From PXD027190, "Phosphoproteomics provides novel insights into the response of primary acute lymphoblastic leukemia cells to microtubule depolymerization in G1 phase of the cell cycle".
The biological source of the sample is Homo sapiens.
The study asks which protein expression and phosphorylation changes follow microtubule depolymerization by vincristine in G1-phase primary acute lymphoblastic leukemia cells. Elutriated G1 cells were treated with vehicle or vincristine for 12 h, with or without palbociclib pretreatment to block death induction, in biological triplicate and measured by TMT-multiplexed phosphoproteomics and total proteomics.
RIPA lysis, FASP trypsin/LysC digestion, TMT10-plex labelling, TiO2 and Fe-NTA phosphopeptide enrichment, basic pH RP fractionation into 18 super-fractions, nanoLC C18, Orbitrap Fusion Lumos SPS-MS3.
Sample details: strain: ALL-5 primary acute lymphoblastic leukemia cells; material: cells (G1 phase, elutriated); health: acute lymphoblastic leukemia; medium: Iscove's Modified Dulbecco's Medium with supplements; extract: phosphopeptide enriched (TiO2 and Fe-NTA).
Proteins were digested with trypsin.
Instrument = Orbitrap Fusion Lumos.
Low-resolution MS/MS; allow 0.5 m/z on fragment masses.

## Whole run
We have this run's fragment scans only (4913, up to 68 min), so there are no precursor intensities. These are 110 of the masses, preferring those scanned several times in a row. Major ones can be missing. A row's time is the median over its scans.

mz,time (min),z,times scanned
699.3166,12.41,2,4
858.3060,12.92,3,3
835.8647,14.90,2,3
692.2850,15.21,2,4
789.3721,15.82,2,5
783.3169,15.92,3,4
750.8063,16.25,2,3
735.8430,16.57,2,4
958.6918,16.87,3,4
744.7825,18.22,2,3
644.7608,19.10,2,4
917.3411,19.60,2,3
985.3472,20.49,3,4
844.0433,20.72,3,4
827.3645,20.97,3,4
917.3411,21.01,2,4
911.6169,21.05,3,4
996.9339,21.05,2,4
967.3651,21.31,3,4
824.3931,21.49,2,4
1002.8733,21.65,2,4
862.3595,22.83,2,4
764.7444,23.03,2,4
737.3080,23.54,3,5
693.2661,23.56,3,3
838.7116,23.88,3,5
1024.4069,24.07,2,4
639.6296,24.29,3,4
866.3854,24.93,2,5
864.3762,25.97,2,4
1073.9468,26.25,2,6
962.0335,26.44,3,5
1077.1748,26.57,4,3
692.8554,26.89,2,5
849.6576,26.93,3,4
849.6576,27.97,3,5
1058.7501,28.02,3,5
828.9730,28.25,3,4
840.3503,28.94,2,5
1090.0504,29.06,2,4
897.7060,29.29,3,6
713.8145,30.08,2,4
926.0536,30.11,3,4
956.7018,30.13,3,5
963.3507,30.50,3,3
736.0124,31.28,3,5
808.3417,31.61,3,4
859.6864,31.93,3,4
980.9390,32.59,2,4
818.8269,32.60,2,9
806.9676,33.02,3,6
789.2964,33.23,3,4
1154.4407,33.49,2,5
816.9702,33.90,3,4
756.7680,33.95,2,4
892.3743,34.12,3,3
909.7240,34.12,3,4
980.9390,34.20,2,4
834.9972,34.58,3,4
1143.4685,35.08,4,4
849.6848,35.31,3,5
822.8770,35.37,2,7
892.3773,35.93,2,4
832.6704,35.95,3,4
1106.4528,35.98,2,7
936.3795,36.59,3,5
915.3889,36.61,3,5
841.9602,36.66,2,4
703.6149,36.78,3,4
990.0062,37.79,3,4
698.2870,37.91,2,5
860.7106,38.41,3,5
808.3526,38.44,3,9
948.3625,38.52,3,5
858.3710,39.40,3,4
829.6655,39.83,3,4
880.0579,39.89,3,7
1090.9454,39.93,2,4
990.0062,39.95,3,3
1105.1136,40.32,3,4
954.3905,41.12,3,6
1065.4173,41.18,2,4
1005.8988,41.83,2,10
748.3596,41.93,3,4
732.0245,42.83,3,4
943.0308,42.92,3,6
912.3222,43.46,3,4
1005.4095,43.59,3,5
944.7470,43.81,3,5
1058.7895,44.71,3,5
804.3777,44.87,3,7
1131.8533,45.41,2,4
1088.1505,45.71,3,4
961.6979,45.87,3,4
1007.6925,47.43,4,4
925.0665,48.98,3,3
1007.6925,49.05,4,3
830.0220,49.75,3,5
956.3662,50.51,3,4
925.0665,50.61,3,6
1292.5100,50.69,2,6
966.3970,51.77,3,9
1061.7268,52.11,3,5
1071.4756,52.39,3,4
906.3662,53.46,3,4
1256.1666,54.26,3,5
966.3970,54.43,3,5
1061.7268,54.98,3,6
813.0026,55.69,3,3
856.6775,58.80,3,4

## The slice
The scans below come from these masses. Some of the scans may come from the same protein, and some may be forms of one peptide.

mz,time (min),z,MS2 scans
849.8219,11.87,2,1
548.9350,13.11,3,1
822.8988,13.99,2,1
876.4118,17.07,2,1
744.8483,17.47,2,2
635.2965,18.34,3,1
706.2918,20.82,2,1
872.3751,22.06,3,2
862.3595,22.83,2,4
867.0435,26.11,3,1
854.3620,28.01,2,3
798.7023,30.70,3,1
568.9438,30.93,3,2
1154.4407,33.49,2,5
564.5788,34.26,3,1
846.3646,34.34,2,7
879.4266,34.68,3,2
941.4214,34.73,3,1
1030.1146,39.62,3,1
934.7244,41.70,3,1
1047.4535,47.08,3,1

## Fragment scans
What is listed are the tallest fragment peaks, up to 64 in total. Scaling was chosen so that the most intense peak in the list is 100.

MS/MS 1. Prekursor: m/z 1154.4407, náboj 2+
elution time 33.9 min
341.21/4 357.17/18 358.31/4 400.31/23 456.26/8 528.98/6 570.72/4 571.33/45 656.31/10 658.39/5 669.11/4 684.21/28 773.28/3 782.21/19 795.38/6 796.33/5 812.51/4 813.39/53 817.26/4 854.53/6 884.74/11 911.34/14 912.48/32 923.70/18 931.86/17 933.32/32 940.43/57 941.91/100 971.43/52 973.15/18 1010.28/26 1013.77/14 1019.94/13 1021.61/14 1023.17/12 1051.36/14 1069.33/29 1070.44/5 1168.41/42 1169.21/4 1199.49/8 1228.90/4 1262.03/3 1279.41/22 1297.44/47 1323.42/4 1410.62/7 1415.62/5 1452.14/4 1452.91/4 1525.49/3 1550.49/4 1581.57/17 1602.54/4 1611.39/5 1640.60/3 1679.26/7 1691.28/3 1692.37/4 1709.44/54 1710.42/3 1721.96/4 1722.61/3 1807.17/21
Explained peaks: nothing assigned
Best candidate: no confident match

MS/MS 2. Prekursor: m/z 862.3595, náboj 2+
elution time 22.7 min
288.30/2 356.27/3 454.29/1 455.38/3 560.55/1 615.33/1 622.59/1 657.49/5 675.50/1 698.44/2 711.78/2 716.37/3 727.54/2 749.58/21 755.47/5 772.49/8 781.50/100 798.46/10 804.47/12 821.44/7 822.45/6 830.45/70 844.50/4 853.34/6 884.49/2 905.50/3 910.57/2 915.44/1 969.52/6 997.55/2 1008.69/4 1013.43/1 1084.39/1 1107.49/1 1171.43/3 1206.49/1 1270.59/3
Explained peaks:
- y2, 288.30
- y7, 969.52
- y9, 1171.43
- y10, 1270.59
- b2, 454.29
- b5, 755.47
- b6, 884.49
- b2-H3PO4, 356.27
- b3-H3PO4, 455.38
- b5-H3PO4, 657.49
- b7-H3PO4, 915.44
- prec-H2O++, 853.34
Best candidate: (+229.16)-GS(+79.97)VSDEEM(+15.99)M(+15.99)ELR
Estimated confidence: 0.90
Source protein: Plastin-2 (LCP1, P13796)

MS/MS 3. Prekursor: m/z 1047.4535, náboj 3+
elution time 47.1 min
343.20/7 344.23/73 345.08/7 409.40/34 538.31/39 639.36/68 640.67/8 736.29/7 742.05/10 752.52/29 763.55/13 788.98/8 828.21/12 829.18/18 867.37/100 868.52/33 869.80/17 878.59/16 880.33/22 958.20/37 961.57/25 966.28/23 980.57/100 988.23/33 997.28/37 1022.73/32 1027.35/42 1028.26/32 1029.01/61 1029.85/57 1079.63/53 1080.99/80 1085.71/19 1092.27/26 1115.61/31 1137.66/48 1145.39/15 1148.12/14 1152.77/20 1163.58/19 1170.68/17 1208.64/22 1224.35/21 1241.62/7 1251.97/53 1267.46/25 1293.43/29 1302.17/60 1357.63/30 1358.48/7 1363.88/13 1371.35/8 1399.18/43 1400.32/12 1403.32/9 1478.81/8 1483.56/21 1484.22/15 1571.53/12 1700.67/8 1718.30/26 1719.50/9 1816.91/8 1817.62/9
Explained peaks:
- y3, 409.40
- y4, 538.31
- y5, 639.36
- y6, 752.52
- y7, 867.37
- y8, 980.57
- y9, 1079.63
- y10, 1208.64
- b1, 344.23
- b5, 763.55
- b6, 878.59
- b8, 1170.68
- b16++, 1080.99
- b17++, 1137.66
- b19++, 1251.97
- b23++, 1483.56
- b14-H2O++, 958.20
- b15-H2O++, 1022.73
- b21-H2O++, 1357.63
- y21++ or b20++, 1302.17
- y23++ or b22-H3PO4++, 1399.18
- y7 isotope, 868.52
Best candidate: (+229.16)-NPPPQDYESDDDS(+79.97)YEVLDLTEYAR
Estimated confidence: 0.35
Runners-up: (+229.16)-NPPPQDYESDDDSY(+79.97)EVLDLTEYAR, probability 0.30; (+229.16)-NPPPQDYES(+79.97)DDDSYEVLDLTEYAR, probability 0.25; (+229.16)-NPPPQDY(+79.97)ESDDDSYEVLDLTEYAR, probability 0.05
Source protein: FUN14 domain-containing protein 1 (FUNDC1, Q8IVP5)

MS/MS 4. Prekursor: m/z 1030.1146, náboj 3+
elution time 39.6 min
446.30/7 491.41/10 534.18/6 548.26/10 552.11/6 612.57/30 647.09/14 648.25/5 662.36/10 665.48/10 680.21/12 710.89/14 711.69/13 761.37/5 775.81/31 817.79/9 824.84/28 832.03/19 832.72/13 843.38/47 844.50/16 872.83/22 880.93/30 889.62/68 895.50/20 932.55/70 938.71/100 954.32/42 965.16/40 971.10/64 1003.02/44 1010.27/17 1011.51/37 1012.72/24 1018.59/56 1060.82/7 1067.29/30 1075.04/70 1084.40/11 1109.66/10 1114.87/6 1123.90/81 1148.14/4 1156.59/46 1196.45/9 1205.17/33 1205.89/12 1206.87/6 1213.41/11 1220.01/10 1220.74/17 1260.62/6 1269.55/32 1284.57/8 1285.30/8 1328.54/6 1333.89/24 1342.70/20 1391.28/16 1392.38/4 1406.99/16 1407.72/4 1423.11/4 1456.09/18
Explained peaks:
- y4, 552.11
- y5, 680.21
- y6, 843.38
- y8, 1084.40
- y9, 1213.41
- y10, 1328.54
- b2, 446.30
- b6++, 491.41
- b8++, 612.57
- b11++, 824.84
- b12++, 880.93
- b13++, 938.71
- b14++, 1003.02
- b15++, 1067.29
- b16++, 1123.90
- b17++, 1205.17
- b18++, 1269.55
- b19++, 1333.89
- b20++, 1391.28
- b21++, 1456.09
- b21+++, 971.10
- y4-H2O, 534.18
- b9-H3PO4++, 647.09
- b10-H3PO4++, 710.89
- b11-H3PO4++, 775.81
- b12-H3PO4++, 832.03
- b14-H3PO4++, 954.32
- b16-H3PO4++, 1075.04
- b18-H3PO4++, 1220.01
- b19-H3PO4++, 1284.57
- b21-H3PO4++, 1406.99
- b13-H3PO4++ or b19+++, 889.62
Best candidate: (+229.16)-TDRLEHLES(+79.97)QELDEQIYQEDEC(+57.02)
Estimated confidence: 0.99
Source protein: Transcription factor ETV6 (ETV6, P41212)

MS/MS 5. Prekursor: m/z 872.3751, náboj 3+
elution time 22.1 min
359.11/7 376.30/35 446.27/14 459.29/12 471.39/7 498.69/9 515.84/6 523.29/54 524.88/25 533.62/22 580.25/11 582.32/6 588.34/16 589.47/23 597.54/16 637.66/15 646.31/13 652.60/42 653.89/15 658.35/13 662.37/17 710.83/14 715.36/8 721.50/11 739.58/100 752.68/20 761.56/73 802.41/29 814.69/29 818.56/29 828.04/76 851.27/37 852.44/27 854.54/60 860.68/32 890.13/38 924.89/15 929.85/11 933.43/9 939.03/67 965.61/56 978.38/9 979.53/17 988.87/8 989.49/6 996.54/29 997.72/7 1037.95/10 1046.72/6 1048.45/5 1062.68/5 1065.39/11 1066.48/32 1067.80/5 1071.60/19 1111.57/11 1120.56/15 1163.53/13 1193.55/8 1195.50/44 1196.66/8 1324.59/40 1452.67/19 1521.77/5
Explained peaks:
- y1, 376.30
- y2, 523.29
- y4, 739.58
- y6, 996.54
- y6++, 498.69
- y7, 1163.53
- y7++, 582.32
- y8++, 646.31
- y9++, 710.83
- b1, 359.11
- b2, 446.27
- b4, 658.35
- b5, 715.36
- b6, 802.41
- b7, 965.61
- b8, 1066.48
- b9, 1195.50
- b10, 1324.59
- b11, 1452.67
- b14++, 939.03
- b17++, 1120.56
- y8-H3PO4, 1193.55
- y8-H3PO4++, 597.54
- b8-H2O, 1048.45
- b9-H2O++, 589.47
- b10-H2O++, 653.89
- b12-H3PO4, 1521.77
- b12-H3PO4++, 761.56
- b14-H3PO4++, 890.13
- b14-H2O++, 929.85
- b15-H3PO4++, 933.43
- b16-H2O++, 1037.95
- b17-H3PO4++, 1071.60
- b17-H2O++, 1111.57
- y14++ or y6-NH3, 979.53
- y6 isotope, 997.72
- b9 isotope, 1196.66
Best candidate: (+229.16)-ESPDGSYTEEQS(+79.97)QESEM(+15.99)K(+229.16)
Estimated confidence: 0.99
Source protein: Formin-binding protein 1 (FNBP1, Q96RU3)

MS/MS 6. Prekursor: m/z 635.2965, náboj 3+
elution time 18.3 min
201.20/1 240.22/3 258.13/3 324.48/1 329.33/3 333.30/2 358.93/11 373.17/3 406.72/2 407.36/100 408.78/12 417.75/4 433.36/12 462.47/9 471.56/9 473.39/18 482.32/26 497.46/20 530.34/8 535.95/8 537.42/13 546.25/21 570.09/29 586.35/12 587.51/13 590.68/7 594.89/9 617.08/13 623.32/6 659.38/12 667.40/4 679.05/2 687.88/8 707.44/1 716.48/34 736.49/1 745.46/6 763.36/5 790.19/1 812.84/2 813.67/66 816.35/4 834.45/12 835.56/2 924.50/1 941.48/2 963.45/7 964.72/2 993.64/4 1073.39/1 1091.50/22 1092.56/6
Explained peaks:
- y8, 716.48
- y8++, 358.93
- y9, 813.67
- y9++, 407.36
- y10, 941.48
- y10++, 471.56
- y11++, 535.95
- b5, 763.36
- b6, 834.45
- b6++, 417.75
- b7, 963.45
- b7++, 482.32
- b8, 1091.50
- b8++, 546.25
- y10-H2O++, 462.47
- b6-H3PO4, 736.49
- b7-H3PO4++, 433.36
- b8-H3PO4, 993.64
- b8-H3PO4++, 497.46
- b8-H2O++ or a3, 537.42
- b6 isotope, 835.56
- b8 isotope, 1092.56
Best candidate: (+229.16)-APS(+79.97)PTAEQPPGGGDSAR
Estimated confidence: 0.90
Source protein: NGFI-A-binding protein 2 (NAB2, Q15742)

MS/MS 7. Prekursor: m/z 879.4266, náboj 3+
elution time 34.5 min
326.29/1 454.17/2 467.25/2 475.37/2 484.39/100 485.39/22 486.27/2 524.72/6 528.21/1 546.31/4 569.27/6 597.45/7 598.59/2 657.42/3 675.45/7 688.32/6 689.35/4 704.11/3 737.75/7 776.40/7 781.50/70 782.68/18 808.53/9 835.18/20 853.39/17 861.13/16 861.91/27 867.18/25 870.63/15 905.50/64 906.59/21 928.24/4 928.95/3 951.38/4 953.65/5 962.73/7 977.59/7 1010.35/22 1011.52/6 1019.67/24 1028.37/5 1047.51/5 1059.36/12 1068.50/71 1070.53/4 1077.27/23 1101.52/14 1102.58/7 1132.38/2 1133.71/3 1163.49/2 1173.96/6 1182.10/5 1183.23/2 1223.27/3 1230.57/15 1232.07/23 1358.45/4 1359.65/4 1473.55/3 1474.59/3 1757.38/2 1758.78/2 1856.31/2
Explained peaks:
- y4, 484.39
- y5, 597.45
- y7, 781.50
- y10, 1163.49
- y12++, 704.11
- b3, 475.37
- b4, 546.31
- b5, 675.45
- b6, 776.40
- b7, 905.50
- b9, 1101.52
- b10, 1230.57
- b12, 1473.55
- b18++, 1077.27
- b20++, 1182.10
- b21++, 1232.07
- y4-NH3, 467.25
- b5-H2O, 657.42
- y4 isotope, 485.39
- y5 isotope, 598.59
- y7 isotope, 782.68
- b7 isotope, 906.59
- b9 isotope, 1102.58
- b12 isotope, 1474.59
Best candidate: (+229.16)-SGTAETEPVEQDSS(+79.97)QPSLPLVR
Estimated confidence: 0.60
Runners-up: (+229.16)-SGTAETEPVEQDS(+79.97)SQPSLPLVR, probability 0.35
Source protein: TP53-binding protein 1 (TP53BP1, Q12888)

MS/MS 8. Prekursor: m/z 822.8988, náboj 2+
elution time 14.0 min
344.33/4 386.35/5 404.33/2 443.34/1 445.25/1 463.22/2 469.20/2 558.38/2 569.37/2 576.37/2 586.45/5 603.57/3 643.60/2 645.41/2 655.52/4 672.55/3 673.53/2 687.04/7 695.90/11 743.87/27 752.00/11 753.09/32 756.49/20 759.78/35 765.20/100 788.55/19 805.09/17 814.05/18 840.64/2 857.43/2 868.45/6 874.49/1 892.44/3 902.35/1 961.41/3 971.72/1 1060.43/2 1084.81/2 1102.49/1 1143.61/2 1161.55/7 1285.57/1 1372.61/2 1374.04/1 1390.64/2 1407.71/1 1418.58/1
Explained peaks:
- y4, 463.22
- y5, 576.37
- b1, 386.35
- b3, 586.45
- b5, 788.55
- y6-H3PO4, 645.41
- y8-H3PO4, 874.49
- y9-H3PO4, 961.41
- y10-H3PO4, 1060.43
- y11-H3PO4, 1161.55
- b4-H2O, 655.52
- b7-H3PO4, 971.72
- b11-H3PO4, 1372.61
- b11-H3PO4++, 687.04
- prec-H2O++, 814.05
Best candidate: (+229.16)-RTVSDNS(+79.97)LSNSR
Estimated confidence: 0.50
Runners-up: (+229.16)-RTVSDNSLS(+79.97)NSR, probability 0.35; (+229.16)-RTVSDNSLSNS(+79.97)R, probability 0.15
Source protein: Formin-binding protein 1 (FNBP1, Q96RU3)

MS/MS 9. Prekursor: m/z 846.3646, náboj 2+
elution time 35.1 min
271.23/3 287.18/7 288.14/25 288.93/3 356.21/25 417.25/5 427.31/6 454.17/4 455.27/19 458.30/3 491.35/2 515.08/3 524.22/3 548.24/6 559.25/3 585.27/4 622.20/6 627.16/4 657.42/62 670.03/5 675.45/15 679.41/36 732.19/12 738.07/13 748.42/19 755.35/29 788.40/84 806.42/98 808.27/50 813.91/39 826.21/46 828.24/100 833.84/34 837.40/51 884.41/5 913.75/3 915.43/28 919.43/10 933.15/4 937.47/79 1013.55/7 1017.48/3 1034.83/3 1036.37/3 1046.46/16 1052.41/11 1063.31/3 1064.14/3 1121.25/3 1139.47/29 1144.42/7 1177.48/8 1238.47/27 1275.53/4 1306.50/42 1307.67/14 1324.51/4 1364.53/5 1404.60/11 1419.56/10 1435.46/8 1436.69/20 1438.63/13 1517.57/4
Compared with scan 2, this peptide measures about 31.99 Da lighter. The peaks in common include that scan's b2, b5, b6 and y2. Shifted by that mass: that scan's y7 to 937.47, y9 to 1139.47, y10 to 1238.47.
Explained peaks:
- y2, 288.14
- y3, 417.25
- y4, 548.24
- y5, 679.41
- y6, 808.27
- y7, 937.47
- y8, 1052.41
- y9, 1139.47
- y10, 1238.47
- b1, 287.18
- b2, 454.17
- b5, 755.35
- b6, 884.41
- b7, 1013.55
- b8, 1144.42
- b9, 1275.53
- b10, 1404.60
- b11, 1517.57
- y2-NH3, 271.23
- y7-H2O, 919.43
- b2-H3PO4, 356.21
- b3-H3PO4, 455.27
- b4-H2O, 622.20
- b5-H3PO4, 657.42
- b7-H3PO4, 915.43
- b8-H3PO4, 1046.46
- b9-H3PO4, 1177.48
- b10-H3PO4, 1306.50
- b11-H3PO4, 1419.56
- prec-H2O++, 837.40
Best candidate: (+229.16)-GS(+79.97)VSDEEMMELR
Estimated confidence: 0.99
Source protein: Plastin-2 (LCP1, P13796)

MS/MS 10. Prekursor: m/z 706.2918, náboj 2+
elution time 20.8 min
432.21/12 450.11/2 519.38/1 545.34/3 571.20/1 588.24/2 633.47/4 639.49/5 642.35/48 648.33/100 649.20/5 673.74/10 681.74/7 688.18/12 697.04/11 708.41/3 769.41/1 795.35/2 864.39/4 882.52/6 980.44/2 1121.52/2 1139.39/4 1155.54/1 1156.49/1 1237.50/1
Explained peaks:
- y3, 450.11
- y7, 980.44
- b2, 432.21
- b3, 545.34
- b4, 708.41
- b5, 795.35
- b8, 1237.50
- y6-H3PO4, 769.41
- y7-H3PO4, 882.52
- b6-H3PO4, 864.39
- b8-H3PO4, 1139.39
- prec-H2O++, 697.04
Best candidate: (+229.16)-SDLYSS(+79.97)C(+57.02)DR
Estimated confidence: 0.95
Source protein: RNA binding motif protein, X-linked-like-1 (RBMXL1, Q96E39)

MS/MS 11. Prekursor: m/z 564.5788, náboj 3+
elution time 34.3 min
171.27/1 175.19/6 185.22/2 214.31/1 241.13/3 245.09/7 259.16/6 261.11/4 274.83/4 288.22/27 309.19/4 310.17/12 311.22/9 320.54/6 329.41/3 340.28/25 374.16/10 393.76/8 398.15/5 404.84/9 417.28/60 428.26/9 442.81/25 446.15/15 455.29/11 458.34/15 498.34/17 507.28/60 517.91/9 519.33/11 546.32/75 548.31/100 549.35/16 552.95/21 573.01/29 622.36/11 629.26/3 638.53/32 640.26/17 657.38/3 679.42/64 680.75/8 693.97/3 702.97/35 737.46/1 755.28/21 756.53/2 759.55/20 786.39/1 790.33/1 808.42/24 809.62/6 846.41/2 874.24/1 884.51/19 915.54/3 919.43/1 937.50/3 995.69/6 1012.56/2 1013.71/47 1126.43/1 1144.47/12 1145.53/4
The same neutral mass as scan 9, at another charge. Shared peaks include that scan's b6, b8, y2, y3, y4, y5, y6 and y7.
Explained peaks:
- y1, 175.19
- y2, 288.22
- y3, 417.28
- y4, 548.31
- y4++, 274.83
- y5, 679.42
- y5++, 340.28
- y6, 808.42
- y6++, 404.84
- y7, 937.50
- b4, 640.26
- b5, 755.28
- b6, 884.51
- b6++, 442.81
- b7++, 507.28
- b8, 1144.47
- b8++, 573.01
- b9++, 638.53
- b10++, 702.97
- b11++, 759.55
- y8-H2O++, 517.91
- b3-H3PO4, 455.29
- b4-H2O, 622.36
- b5-H3PO4, 657.38
- b6-H3PO4, 786.39
- b6-H3PO4++, 393.76
- b7-H3PO4, 915.54
- b7-H3PO4++, 458.34
- b7-H2O++, 498.34
- b9-H2O++, 629.26
- b10-H2O++, 693.97
- a1, 259.16
- y4 isotope, 549.35
- b8 isotope, 1145.53
Best candidate: (+229.16)-GS(+79.97)VSDEEMMELR
Estimated confidence: 0.90
Runners-up: (+229.16)-GSVS(+79.97)DEEMMELR, probability 0.10
Source protein: Plastin-2 (LCP1, P13796)

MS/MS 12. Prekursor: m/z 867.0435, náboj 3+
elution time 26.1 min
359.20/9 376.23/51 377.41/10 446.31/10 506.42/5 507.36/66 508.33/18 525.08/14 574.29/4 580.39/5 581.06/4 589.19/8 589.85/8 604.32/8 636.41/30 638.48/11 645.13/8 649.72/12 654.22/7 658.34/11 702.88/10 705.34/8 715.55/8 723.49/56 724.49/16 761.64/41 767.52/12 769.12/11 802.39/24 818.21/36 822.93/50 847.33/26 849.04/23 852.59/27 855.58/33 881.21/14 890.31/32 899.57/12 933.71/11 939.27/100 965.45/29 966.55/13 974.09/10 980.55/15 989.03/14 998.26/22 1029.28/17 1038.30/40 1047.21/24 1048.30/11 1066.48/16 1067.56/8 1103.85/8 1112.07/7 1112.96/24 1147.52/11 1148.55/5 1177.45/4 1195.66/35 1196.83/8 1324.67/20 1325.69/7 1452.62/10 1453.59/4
Relative to scan 5, the neutral mass is about 15.99 Da lighter. Recurring here: scan 5's b6, b7, b8, b9, b10, b11, b14++ and y1. Moved by the same mass, divided by the ion's charge: scan 5's y2 to 507.36, y4 to 723.49, y6 to 980.55, y7 to 1147.52, y7++ to 574.29.
Explained peaks:
- y1, 376.23
- y2, 507.36
- y3, 636.41
- y4, 723.49
- y5, 852.59
- y6, 980.55
- y7, 1147.52
- y7++, 574.29
- y8++, 638.48
- y9++, 702.88
- y10++, 767.52
- y11++, 818.21
- y12++, 899.57
- y15++, 1029.28
- b1, 359.20
- b2, 446.31
- b4, 658.34
- b5, 715.55
- b6, 802.39
- b7, 965.45
- b8, 1066.48
- b9, 1195.66
- b10, 1324.67
- b11, 1452.62
- b14++, 939.27
- b16++, 1047.21
- y4-H2O, 705.34
- y11-H3PO4++, 769.12
- y17-H2O++, 1112.07
- b12-H3PO4++, 761.64
- b15-H3PO4++, 933.71
- b16-H3PO4++, 998.26
- b14-H3PO4++ or y12-H2O++, 890.31
- y1 isotope, 377.41
- y2 isotope, 508.33
- y4 isotope, 724.49
- b7 isotope, 966.55
- b8 isotope, 1067.56
- y7 isotope, 1148.55
- b9 isotope, 1196.83
- b10 isotope, 1325.69
- b11 isotope, 1453.59
Best candidate: (+229.16)-ESPDGSYTEEQS(+79.97)QESEMK(+229.16)
Estimated confidence: 0.99
Source protein: Formin-binding protein 1 (FNBP1, Q96RU3)

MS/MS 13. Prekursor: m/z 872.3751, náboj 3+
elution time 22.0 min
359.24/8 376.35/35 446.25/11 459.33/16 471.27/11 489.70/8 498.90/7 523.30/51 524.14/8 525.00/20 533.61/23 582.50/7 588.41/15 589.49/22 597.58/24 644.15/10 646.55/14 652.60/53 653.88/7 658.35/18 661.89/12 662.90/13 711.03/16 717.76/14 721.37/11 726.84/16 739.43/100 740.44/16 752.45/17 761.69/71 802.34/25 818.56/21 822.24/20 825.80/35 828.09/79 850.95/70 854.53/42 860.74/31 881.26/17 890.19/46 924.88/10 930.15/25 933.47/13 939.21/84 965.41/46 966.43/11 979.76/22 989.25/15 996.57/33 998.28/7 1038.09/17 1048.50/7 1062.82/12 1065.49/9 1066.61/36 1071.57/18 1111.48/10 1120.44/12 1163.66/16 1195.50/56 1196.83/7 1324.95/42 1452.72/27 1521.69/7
Same precursor as scan 5 and at about the same time. Shared peaks include scan 5's y2, y4, y6, y6++, y7, y7++, y8++ and y9++.
Explained peaks:
- y1, 376.35
- y2, 523.30
- y3, 652.60
- y4, 739.43
- y6, 996.57
- y6++, 498.90
- y7, 1163.66
- y7++, 582.50
- y8++, 646.55
- y9++, 711.03
- y14++, 979.76
- b1, 359.24
- b2, 446.25
- b4, 658.35
- b6, 802.34
- b7, 965.41
- b8, 1066.61
- b9, 1195.50
- b10++, 662.90
- b11, 1452.72
- b11++, 726.84
- b14++, 939.21
- y4-H2O, 721.37
- y7-H3PO4, 1065.49
- y8-H3PO4++, 597.58
- y9-H3PO4++, 661.89
- b8-H2O, 1048.50
- b9-H2O++, 589.49
- b10-H2O++, 653.88
- b12-H3PO4, 1521.69
- b12-H3PO4++, 761.69
- b14-H3PO4++, 890.19
- b14-H2O++, 930.15
- b15-H3PO4++, 933.47
- b16-H3PO4++, 998.28
- b16-H2O++, 1038.09
- b17-H3PO4++, 1071.57
- b17-H2O++, 1111.48
- y11++ or b13-H3PO4++, 825.80
- y2 isotope, 524.14
- y4 isotope, 740.44
- b7 isotope, 966.43
Best candidate: (+229.16)-ESPDGSYTEEQS(+79.97)QESEM(+15.99)K(+229.16)
Estimated confidence: 0.98
Source protein: Formin-binding protein 1 (FNBP1, Q96RU3)

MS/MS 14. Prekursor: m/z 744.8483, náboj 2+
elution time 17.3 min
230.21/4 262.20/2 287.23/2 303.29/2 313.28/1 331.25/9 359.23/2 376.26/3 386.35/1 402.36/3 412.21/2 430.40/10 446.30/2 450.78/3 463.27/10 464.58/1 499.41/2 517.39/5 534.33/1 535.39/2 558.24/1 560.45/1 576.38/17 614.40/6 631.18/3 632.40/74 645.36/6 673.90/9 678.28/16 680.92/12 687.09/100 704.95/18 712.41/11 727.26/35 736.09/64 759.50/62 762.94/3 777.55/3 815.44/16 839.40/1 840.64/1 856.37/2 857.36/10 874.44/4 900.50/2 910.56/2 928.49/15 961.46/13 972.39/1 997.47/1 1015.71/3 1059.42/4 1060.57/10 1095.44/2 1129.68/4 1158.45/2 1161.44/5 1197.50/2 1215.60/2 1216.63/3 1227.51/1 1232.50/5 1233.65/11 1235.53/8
Explained peaks:
- y2, 262.20
- y3, 376.26
- y4, 463.27
- y5, 576.38
- y7, 857.36
- y9, 1059.42
- b1, 331.25
- b2, 430.40
- b3, 517.39
- b4, 632.40
- y6-H3PO4, 645.36
- y7-H3PO4, 759.50
- y7-H2O, 839.40
- y8-H3PO4, 874.44
- y9-H3PO4, 961.46
- y10-H3PO4, 1060.57
- b3-H2O, 499.41
- b4-H2O, 614.40
- b6-H3PO4, 815.44
- b7-H3PO4, 928.49
- b8-H3PO4, 1015.71
- b8-H2O, 1095.44
- b9-H3PO4, 1129.68
- b10-H3PO4, 1216.63
- a1, 303.29
- a2, 402.36
- prec-H2O++, 736.09
Best candidate: (+229.16)-TVSDNS(+79.97)LSNSR
Estimated confidence: 0.99
Source protein: Formin-binding protein 1 (FNBP1, Q96RU3)

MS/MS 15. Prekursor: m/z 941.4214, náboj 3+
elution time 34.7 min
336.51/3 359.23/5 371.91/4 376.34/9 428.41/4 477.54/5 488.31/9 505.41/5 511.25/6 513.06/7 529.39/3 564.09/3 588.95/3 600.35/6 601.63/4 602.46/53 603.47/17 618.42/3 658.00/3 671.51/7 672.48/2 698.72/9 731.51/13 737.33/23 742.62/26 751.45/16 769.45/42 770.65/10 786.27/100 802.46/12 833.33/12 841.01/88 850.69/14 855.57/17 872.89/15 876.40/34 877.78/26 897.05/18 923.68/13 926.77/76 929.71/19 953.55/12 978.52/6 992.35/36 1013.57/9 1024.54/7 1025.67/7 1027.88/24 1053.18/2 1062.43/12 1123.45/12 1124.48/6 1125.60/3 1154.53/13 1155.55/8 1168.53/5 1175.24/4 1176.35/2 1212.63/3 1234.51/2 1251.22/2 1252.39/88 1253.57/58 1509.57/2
Explained peaks:
- y1, 376.34
- y2, 505.41
- y3, 602.46
- y4, 769.45
- y6, 953.55
- y6++, 477.54
- y7, 1024.54
- y9, 1212.63
- y11++, 737.33
- y12++, 786.27
- y13++, 850.69
- b2, 488.31
- b7, 1123.45
- b8, 1252.39
- b10, 1509.57
- b15++, 992.35
- b16++, 1027.88
- y4-H3PO4, 671.51
- y4-H2O, 751.45
- y4-H3PO4++, 336.51
- y5-H3PO4, 742.62
- y5-H3PO4++, 371.91
- y6-H3PO4, 855.57
- y6-H3PO4++, 428.41
- b8-H3PO4, 1154.53
- b8-H2O, 1234.51
- b16-H3PO4++, 978.52
- b19-H3PO4++, 1175.24
- b14-H2O++ or y7-H3PO4, 926.77
- y3 isotope, 603.47
- y4-H3PO4 isotope, 672.48
- b7 isotope, 1124.48
- b8-H3PO4 isotope, 1155.55
- b8 isotope, 1253.57
Best candidate: (+229.16)-EEPLS(+79.97)EEEPC(+57.02)TSTAIAS(+79.97)PEK(+229.16)
Estimated confidence: 0.99
Source protein: Nucleolar protein 58 (NOP58, Q9Y2X3)

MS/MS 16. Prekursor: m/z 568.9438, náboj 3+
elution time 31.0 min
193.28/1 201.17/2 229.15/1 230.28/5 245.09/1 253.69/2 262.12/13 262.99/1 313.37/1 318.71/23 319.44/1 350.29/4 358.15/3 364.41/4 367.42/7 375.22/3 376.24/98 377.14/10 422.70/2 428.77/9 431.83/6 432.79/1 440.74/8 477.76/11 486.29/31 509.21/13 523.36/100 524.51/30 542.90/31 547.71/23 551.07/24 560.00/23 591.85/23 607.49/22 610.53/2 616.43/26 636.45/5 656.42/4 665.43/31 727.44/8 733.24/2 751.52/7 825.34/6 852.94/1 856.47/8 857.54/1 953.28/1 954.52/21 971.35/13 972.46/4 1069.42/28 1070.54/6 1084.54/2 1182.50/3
Explained peaks:
- y1, 376.24
- y2, 523.36
- y2++, 262.12
- y3, 636.45
- y3++, 318.71
- y4, 751.52
- y5++, 440.74
- b5, 825.34
- b6, 954.52
- b6++, 477.76
- b7, 1069.42
- b8, 1182.50
- b8++, 591.85
- b9++, 665.43
- y5-H2O++, 431.83
- b5-H3PO4, 727.44
- b5-H3PO4++, 364.41
- b6-H3PO4, 856.47
- b6-H3PO4++, 428.77
- b7-H3PO4, 971.35
- b7-H3PO4++, 486.29
- b8-H3PO4, 1084.54
- b8-H3PO4++, 542.90
- b9-H3PO4++, 616.43
- b9-H2O++, 656.42
- y1 isotope, 377.14
- y2 isotope, 524.51
- b6-H3PO4 isotope, 857.54
- b7-H3PO4 isotope, 972.46
- b7 isotope, 1070.54
Best candidate: (+229.16)-EGES(+79.97)LEDLM(+15.99)K(+229.16)
Estimated confidence: 0.99
Source protein: Plastin-2 (LCP1, P13796)

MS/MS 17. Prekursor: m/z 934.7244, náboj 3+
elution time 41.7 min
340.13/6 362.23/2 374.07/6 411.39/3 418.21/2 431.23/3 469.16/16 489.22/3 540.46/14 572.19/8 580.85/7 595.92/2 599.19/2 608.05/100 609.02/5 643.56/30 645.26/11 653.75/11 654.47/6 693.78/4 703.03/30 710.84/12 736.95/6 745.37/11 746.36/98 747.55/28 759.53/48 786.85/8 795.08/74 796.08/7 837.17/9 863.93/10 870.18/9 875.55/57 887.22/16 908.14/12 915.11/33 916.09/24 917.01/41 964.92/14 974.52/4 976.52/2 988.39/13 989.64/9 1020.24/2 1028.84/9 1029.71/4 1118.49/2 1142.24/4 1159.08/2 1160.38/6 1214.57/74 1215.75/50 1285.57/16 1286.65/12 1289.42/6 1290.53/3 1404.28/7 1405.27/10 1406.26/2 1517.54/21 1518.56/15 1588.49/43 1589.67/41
Explained peaks:
- y3, 418.21
- y4, 489.22
- y6, 746.36
- y7, 875.55
- y8, 988.39
- y10, 1214.57
- y10++, 608.05
- y11, 1285.57
- y11++, 643.56
- y15++, 915.11
- b5, 887.22
- b6, 974.52
- b7, 1160.38
- b8, 1289.42
- b8++, 645.26
- b9++, 703.03
- b10, 1517.54
- b10++, 759.53
- b11, 1588.49
- b11++, 795.08
- b13++, 908.14
- b5-NH3, 870.18
- a1, 362.23
- b15++ or b16-H3PO4++, 1028.84
- y6 isotope, 747.55
- y10 isotope, 1215.75
- y11 isotope, 1286.65
- b8 isotope, 1290.53
- b10 isotope, 1518.56
- b11 isotope, 1589.67
Best candidate: (+229.16)-C(+57.02)S(+79.97)DSQSWEDIAPEIEPC(+57.02)AENR
Estimated confidence: 0.50
Runners-up: (+229.16)-C(+57.02)SDSQS(+79.97)WEDIAPEIEPC(+57.02)AENR, probability 0.25; (+229.16)-C(+57.02)SDS(+79.97)QSWEDIAPEIEPC(+57.02)AENR, probability 0.25
Source protein: TP53-binding protein 1 (TP53BP1, Q12888)

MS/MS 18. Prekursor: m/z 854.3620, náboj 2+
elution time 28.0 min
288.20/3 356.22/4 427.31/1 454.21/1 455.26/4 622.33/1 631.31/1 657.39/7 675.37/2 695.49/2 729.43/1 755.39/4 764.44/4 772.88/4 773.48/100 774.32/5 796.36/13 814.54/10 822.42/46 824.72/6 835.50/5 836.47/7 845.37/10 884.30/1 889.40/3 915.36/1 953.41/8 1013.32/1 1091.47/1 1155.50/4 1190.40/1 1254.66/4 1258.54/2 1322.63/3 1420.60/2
Compared with scan 2, the neutral mass is about 16.00 Da lighter. Recurring here: that scan's b2, b5 and y2. Moved by the same mass: that scan's y7 to 953.41, y9 to 1155.50, y10 to 1254.66.
Explained peaks:
- y2, 288.20
- y5, 695.49
- y7, 953.41
- y9, 1155.50
- y10, 1254.66
- b2, 454.21
- b5, 755.39
- b10, 1420.60
- b2-H3PO4, 356.22
- b3-H3PO4, 455.26
- b4-H2O, 622.33
- b5-H3PO4, 657.39
- b7-H3PO4, 915.36
- b10-H3PO4, 1322.63
- prec-H2O++, 845.37
Best candidate: (+229.16)-GS(+79.97)VSDEEM(+15.99)MELR
Estimated confidence: 0.60
Runners-up: (+229.16)-GS(+79.97)VSDEEMM(+15.99)ELR, probability 0.35
Source protein: Plastin-2 (LCP1, P13796)

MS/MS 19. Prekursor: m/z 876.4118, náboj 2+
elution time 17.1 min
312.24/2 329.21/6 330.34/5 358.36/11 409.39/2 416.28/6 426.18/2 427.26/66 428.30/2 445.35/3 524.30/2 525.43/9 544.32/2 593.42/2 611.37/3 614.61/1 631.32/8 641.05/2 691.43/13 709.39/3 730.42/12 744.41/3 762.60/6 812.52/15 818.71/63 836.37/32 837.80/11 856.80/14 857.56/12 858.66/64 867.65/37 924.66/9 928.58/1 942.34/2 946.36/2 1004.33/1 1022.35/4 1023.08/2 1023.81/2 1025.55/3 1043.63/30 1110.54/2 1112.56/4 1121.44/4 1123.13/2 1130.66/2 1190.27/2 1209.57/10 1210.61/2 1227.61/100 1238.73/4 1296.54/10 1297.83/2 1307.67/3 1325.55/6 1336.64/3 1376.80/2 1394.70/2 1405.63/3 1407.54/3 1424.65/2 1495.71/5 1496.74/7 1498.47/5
Explained peaks:
- y3, 329.21
- y4, 416.28
- y5, 544.32
- y6, 631.32
- y7, 730.42
- y9, 946.36
- y10, 1043.63
- y11, 1130.66
- y12, 1227.61
- b1, 358.36
- b2, 525.43
- b4, 709.39
- b7, 1022.35
- b8, 1121.44
- b10, 1336.64
- y3-NH3, 312.24
- y10-H2O, 1025.55
- y11-H2O, 1112.56
- y12-H2O, 1209.57
- y13-H3PO4, 1296.54
- b2-H3PO4, 427.26
- b3-H3PO4, 524.30
- b4-H3PO4, 611.37
- b4-H2O, 691.43
- b7-H3PO4, 924.66
- b9-H3PO4, 1110.54
- b10-H3PO4, 1238.73
- b11-H3PO4, 1325.55
- b11-H2O, 1405.63
- prec-H2O++, 867.65
- b2-H3PO4 isotope, 428.30
Best candidate: (+229.16)-QS(+79.97)PSPSEVSQSPGR
Estimated confidence: 0.70
Runners-up: (+229.16)-QSPS(+79.97)PSEVSQSPGR, probability 0.30
Source protein: Peregrin (BRPF1, P55201)

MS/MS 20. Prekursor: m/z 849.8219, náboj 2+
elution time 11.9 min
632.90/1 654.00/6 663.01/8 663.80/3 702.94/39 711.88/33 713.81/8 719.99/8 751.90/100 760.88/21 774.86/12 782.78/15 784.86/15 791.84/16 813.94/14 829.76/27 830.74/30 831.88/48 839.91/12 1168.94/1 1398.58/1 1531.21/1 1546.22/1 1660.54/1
Explained peaks: nothing assigned
Best candidate: unassigned

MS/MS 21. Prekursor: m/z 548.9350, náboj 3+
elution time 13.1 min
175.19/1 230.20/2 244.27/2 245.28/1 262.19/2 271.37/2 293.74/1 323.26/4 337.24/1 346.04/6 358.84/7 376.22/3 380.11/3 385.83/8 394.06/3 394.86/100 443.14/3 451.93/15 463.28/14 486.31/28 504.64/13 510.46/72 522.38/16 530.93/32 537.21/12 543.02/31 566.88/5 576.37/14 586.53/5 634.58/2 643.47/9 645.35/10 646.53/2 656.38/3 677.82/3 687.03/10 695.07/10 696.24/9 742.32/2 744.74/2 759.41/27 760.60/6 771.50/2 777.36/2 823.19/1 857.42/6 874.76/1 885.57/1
Compared with scan 14, this peptide measures about 156.10 Da heavier. Recurring here: scan 14's y2, y3, y4, y5 and y7.
Explained peaks:
- y1, 175.19
- y2, 262.19
- y3, 376.22
- y4, 463.28
- y5, 576.37
- y7, 857.42
- b5++, 394.86
- b6++, 451.93
- y6-H3PO4, 645.35
- y6-H3PO4++, 323.26
- y7-H3PO4, 759.41
- b4-NH3, 656.38
- b5-NH3, 771.50
- b7-H3PO4++, 486.31
- b10-H3PO4++, 643.47
- b11-H3PO4++, 687.03
- y6-H3PO4 isotope, 646.53
- y7-H3PO4 isotope, 760.60
Best candidate: (+229.16)-RTVSDNS(+79.97)LSNSR
Estimated confidence: 0.90
Runners-up: (+229.16)-RTVSDNSLS(+79.97)NSR, probability 0.05
Source protein: Formin-binding protein 1 (FNBP1, Q96RU3)

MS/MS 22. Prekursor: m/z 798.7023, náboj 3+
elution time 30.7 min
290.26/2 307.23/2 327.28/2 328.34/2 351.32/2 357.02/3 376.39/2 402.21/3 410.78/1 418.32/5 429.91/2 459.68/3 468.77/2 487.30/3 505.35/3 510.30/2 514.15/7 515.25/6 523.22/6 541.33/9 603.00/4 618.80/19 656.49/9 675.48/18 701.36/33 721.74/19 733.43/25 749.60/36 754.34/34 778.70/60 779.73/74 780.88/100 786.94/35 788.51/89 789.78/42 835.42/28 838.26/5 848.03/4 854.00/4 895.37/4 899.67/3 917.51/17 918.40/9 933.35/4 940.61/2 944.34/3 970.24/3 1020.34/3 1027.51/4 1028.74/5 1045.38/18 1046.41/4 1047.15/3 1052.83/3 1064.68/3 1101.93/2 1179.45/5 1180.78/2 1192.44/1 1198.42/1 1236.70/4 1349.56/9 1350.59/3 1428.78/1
Explained peaks:
- y2, 290.26
- y3, 418.32
- y5, 701.36
- y5++, 351.32
- y6, 788.51
- y7, 917.51
- y8, 1045.38
- y8++, 523.22
- b5, 835.42
- b7, 1064.68
- b8, 1179.45
- b9, 1236.70
- b9++, 618.80
- b10, 1349.56
- b10++, 675.48
- y8-H2O, 1027.51
- y17-H3PO4++, 970.24
- b3-H3PO4, 541.33
- y7 isotope, 918.40
- b10 isotope, 1350.59
Best candidate: (+229.16)-QNS(+79.97)PVTQDGIQESPWQDR
Estimated confidence: 0.95
Source protein: Breast cancer anti-estrogen resistance protein 3 (BCAR3, O75815)

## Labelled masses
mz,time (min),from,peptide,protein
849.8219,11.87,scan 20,unknown,-
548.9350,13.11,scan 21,(+229.16)-RTVSDNS(+79.97)LSNSR (site uncertain),FNBP1
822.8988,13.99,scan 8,(+229.16)-RTVSDNS(+79.97)LSNSR (site uncertain),FNBP1
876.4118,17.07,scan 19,(+229.16)-QS(+79.97)PSPSEVSQSPGR (site uncertain),BRPF1
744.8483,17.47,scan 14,(+229.16)-TVSDNS(+79.97)LSNSR,FNBP1
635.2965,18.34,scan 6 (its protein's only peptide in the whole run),(+229.16)-APS(+79.97)PTAEQPPGGGDSAR,NAB2 (rests on one peptide)
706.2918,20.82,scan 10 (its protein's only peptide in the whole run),(+229.16)-SDLYSS(+79.97)C(+57.02)DR,RBMXL1 (rests on one peptide)
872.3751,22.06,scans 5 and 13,(+229.16)-ESPDGSYTEEQS(+79.97)QESEM(+15.99)K(+229.16),FNBP1
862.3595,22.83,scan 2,(+229.16)-GS(+79.97)VSDEEM(+15.99)M(+15.99)ELR,LCP1
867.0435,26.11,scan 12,(+229.16)-ESPDGSYTEEQS(+79.97)QESEMK(+229.16),FNBP1
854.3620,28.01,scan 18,(+229.16)-GS(+79.97)VSDEEM(+15.99)MELR (site uncertain),LCP1
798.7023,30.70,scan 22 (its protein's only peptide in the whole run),(+229.16)-QNS(+79.97)PVTQDGIQESPWQDR,BCAR3 (rests on one peptide)
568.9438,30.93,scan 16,(+229.16)-EGES(+79.97)LEDLM(+15.99)K(+229.16),LCP1
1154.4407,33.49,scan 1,unknown,-
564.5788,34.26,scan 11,(+229.16)-GS(+79.97)VSDEEMMELR (site uncertain),LCP1
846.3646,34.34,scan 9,(+229.16)-GS(+79.97)VSDEEMMELR,LCP1
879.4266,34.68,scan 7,(+229.16)-SGTAETEPVEQDSS(+79.97)QPSLPLVR (site uncertain),TP53BP1
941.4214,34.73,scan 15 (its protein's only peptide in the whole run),(+229.16)-EEPLS(+79.97)EEEPC(+57.02)TSTAIAS(+79.97)PEK(+229.16),NOP58 (rests on one peptide)
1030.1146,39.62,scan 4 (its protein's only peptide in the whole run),(+229.16)-TDRLEHLES(+79.97)QELDEQIYQEDEC(+57.02),ETV6 (rests on one peptide)
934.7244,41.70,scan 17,(+229.16)-C(+57.02)S(+79.97)DSQSWEDIAPEIEPC(+57.02)AENR (site uncertain),TP53BP1
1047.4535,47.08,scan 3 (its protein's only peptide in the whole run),(+229.16)-NPPPQDYESDDDS(+79.97)YEVLDLTEYAR (site uncertain),FUNDC1 (rests on one peptide)

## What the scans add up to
- Scans 2, 9, 11, 16 and 18: 2 peptides of Plastin-2 (LCP1, P13796). These scans cover residues 4-15 and 254-263 of its 627 residues.
- Scans 5, 8, 12, 13, 14 and 21: 3 peptides of Formin-binding protein 1 (FNBP1, Q96RU3). These scans cover residues 293-304 and 516-533 of its 617 residues.
- Scans 7 and 17: 2 peptides of TP53-binding protein 1 (TP53BP1, Q12888). These scans cover residues 781-801 and 818-839 of its 1972 residues.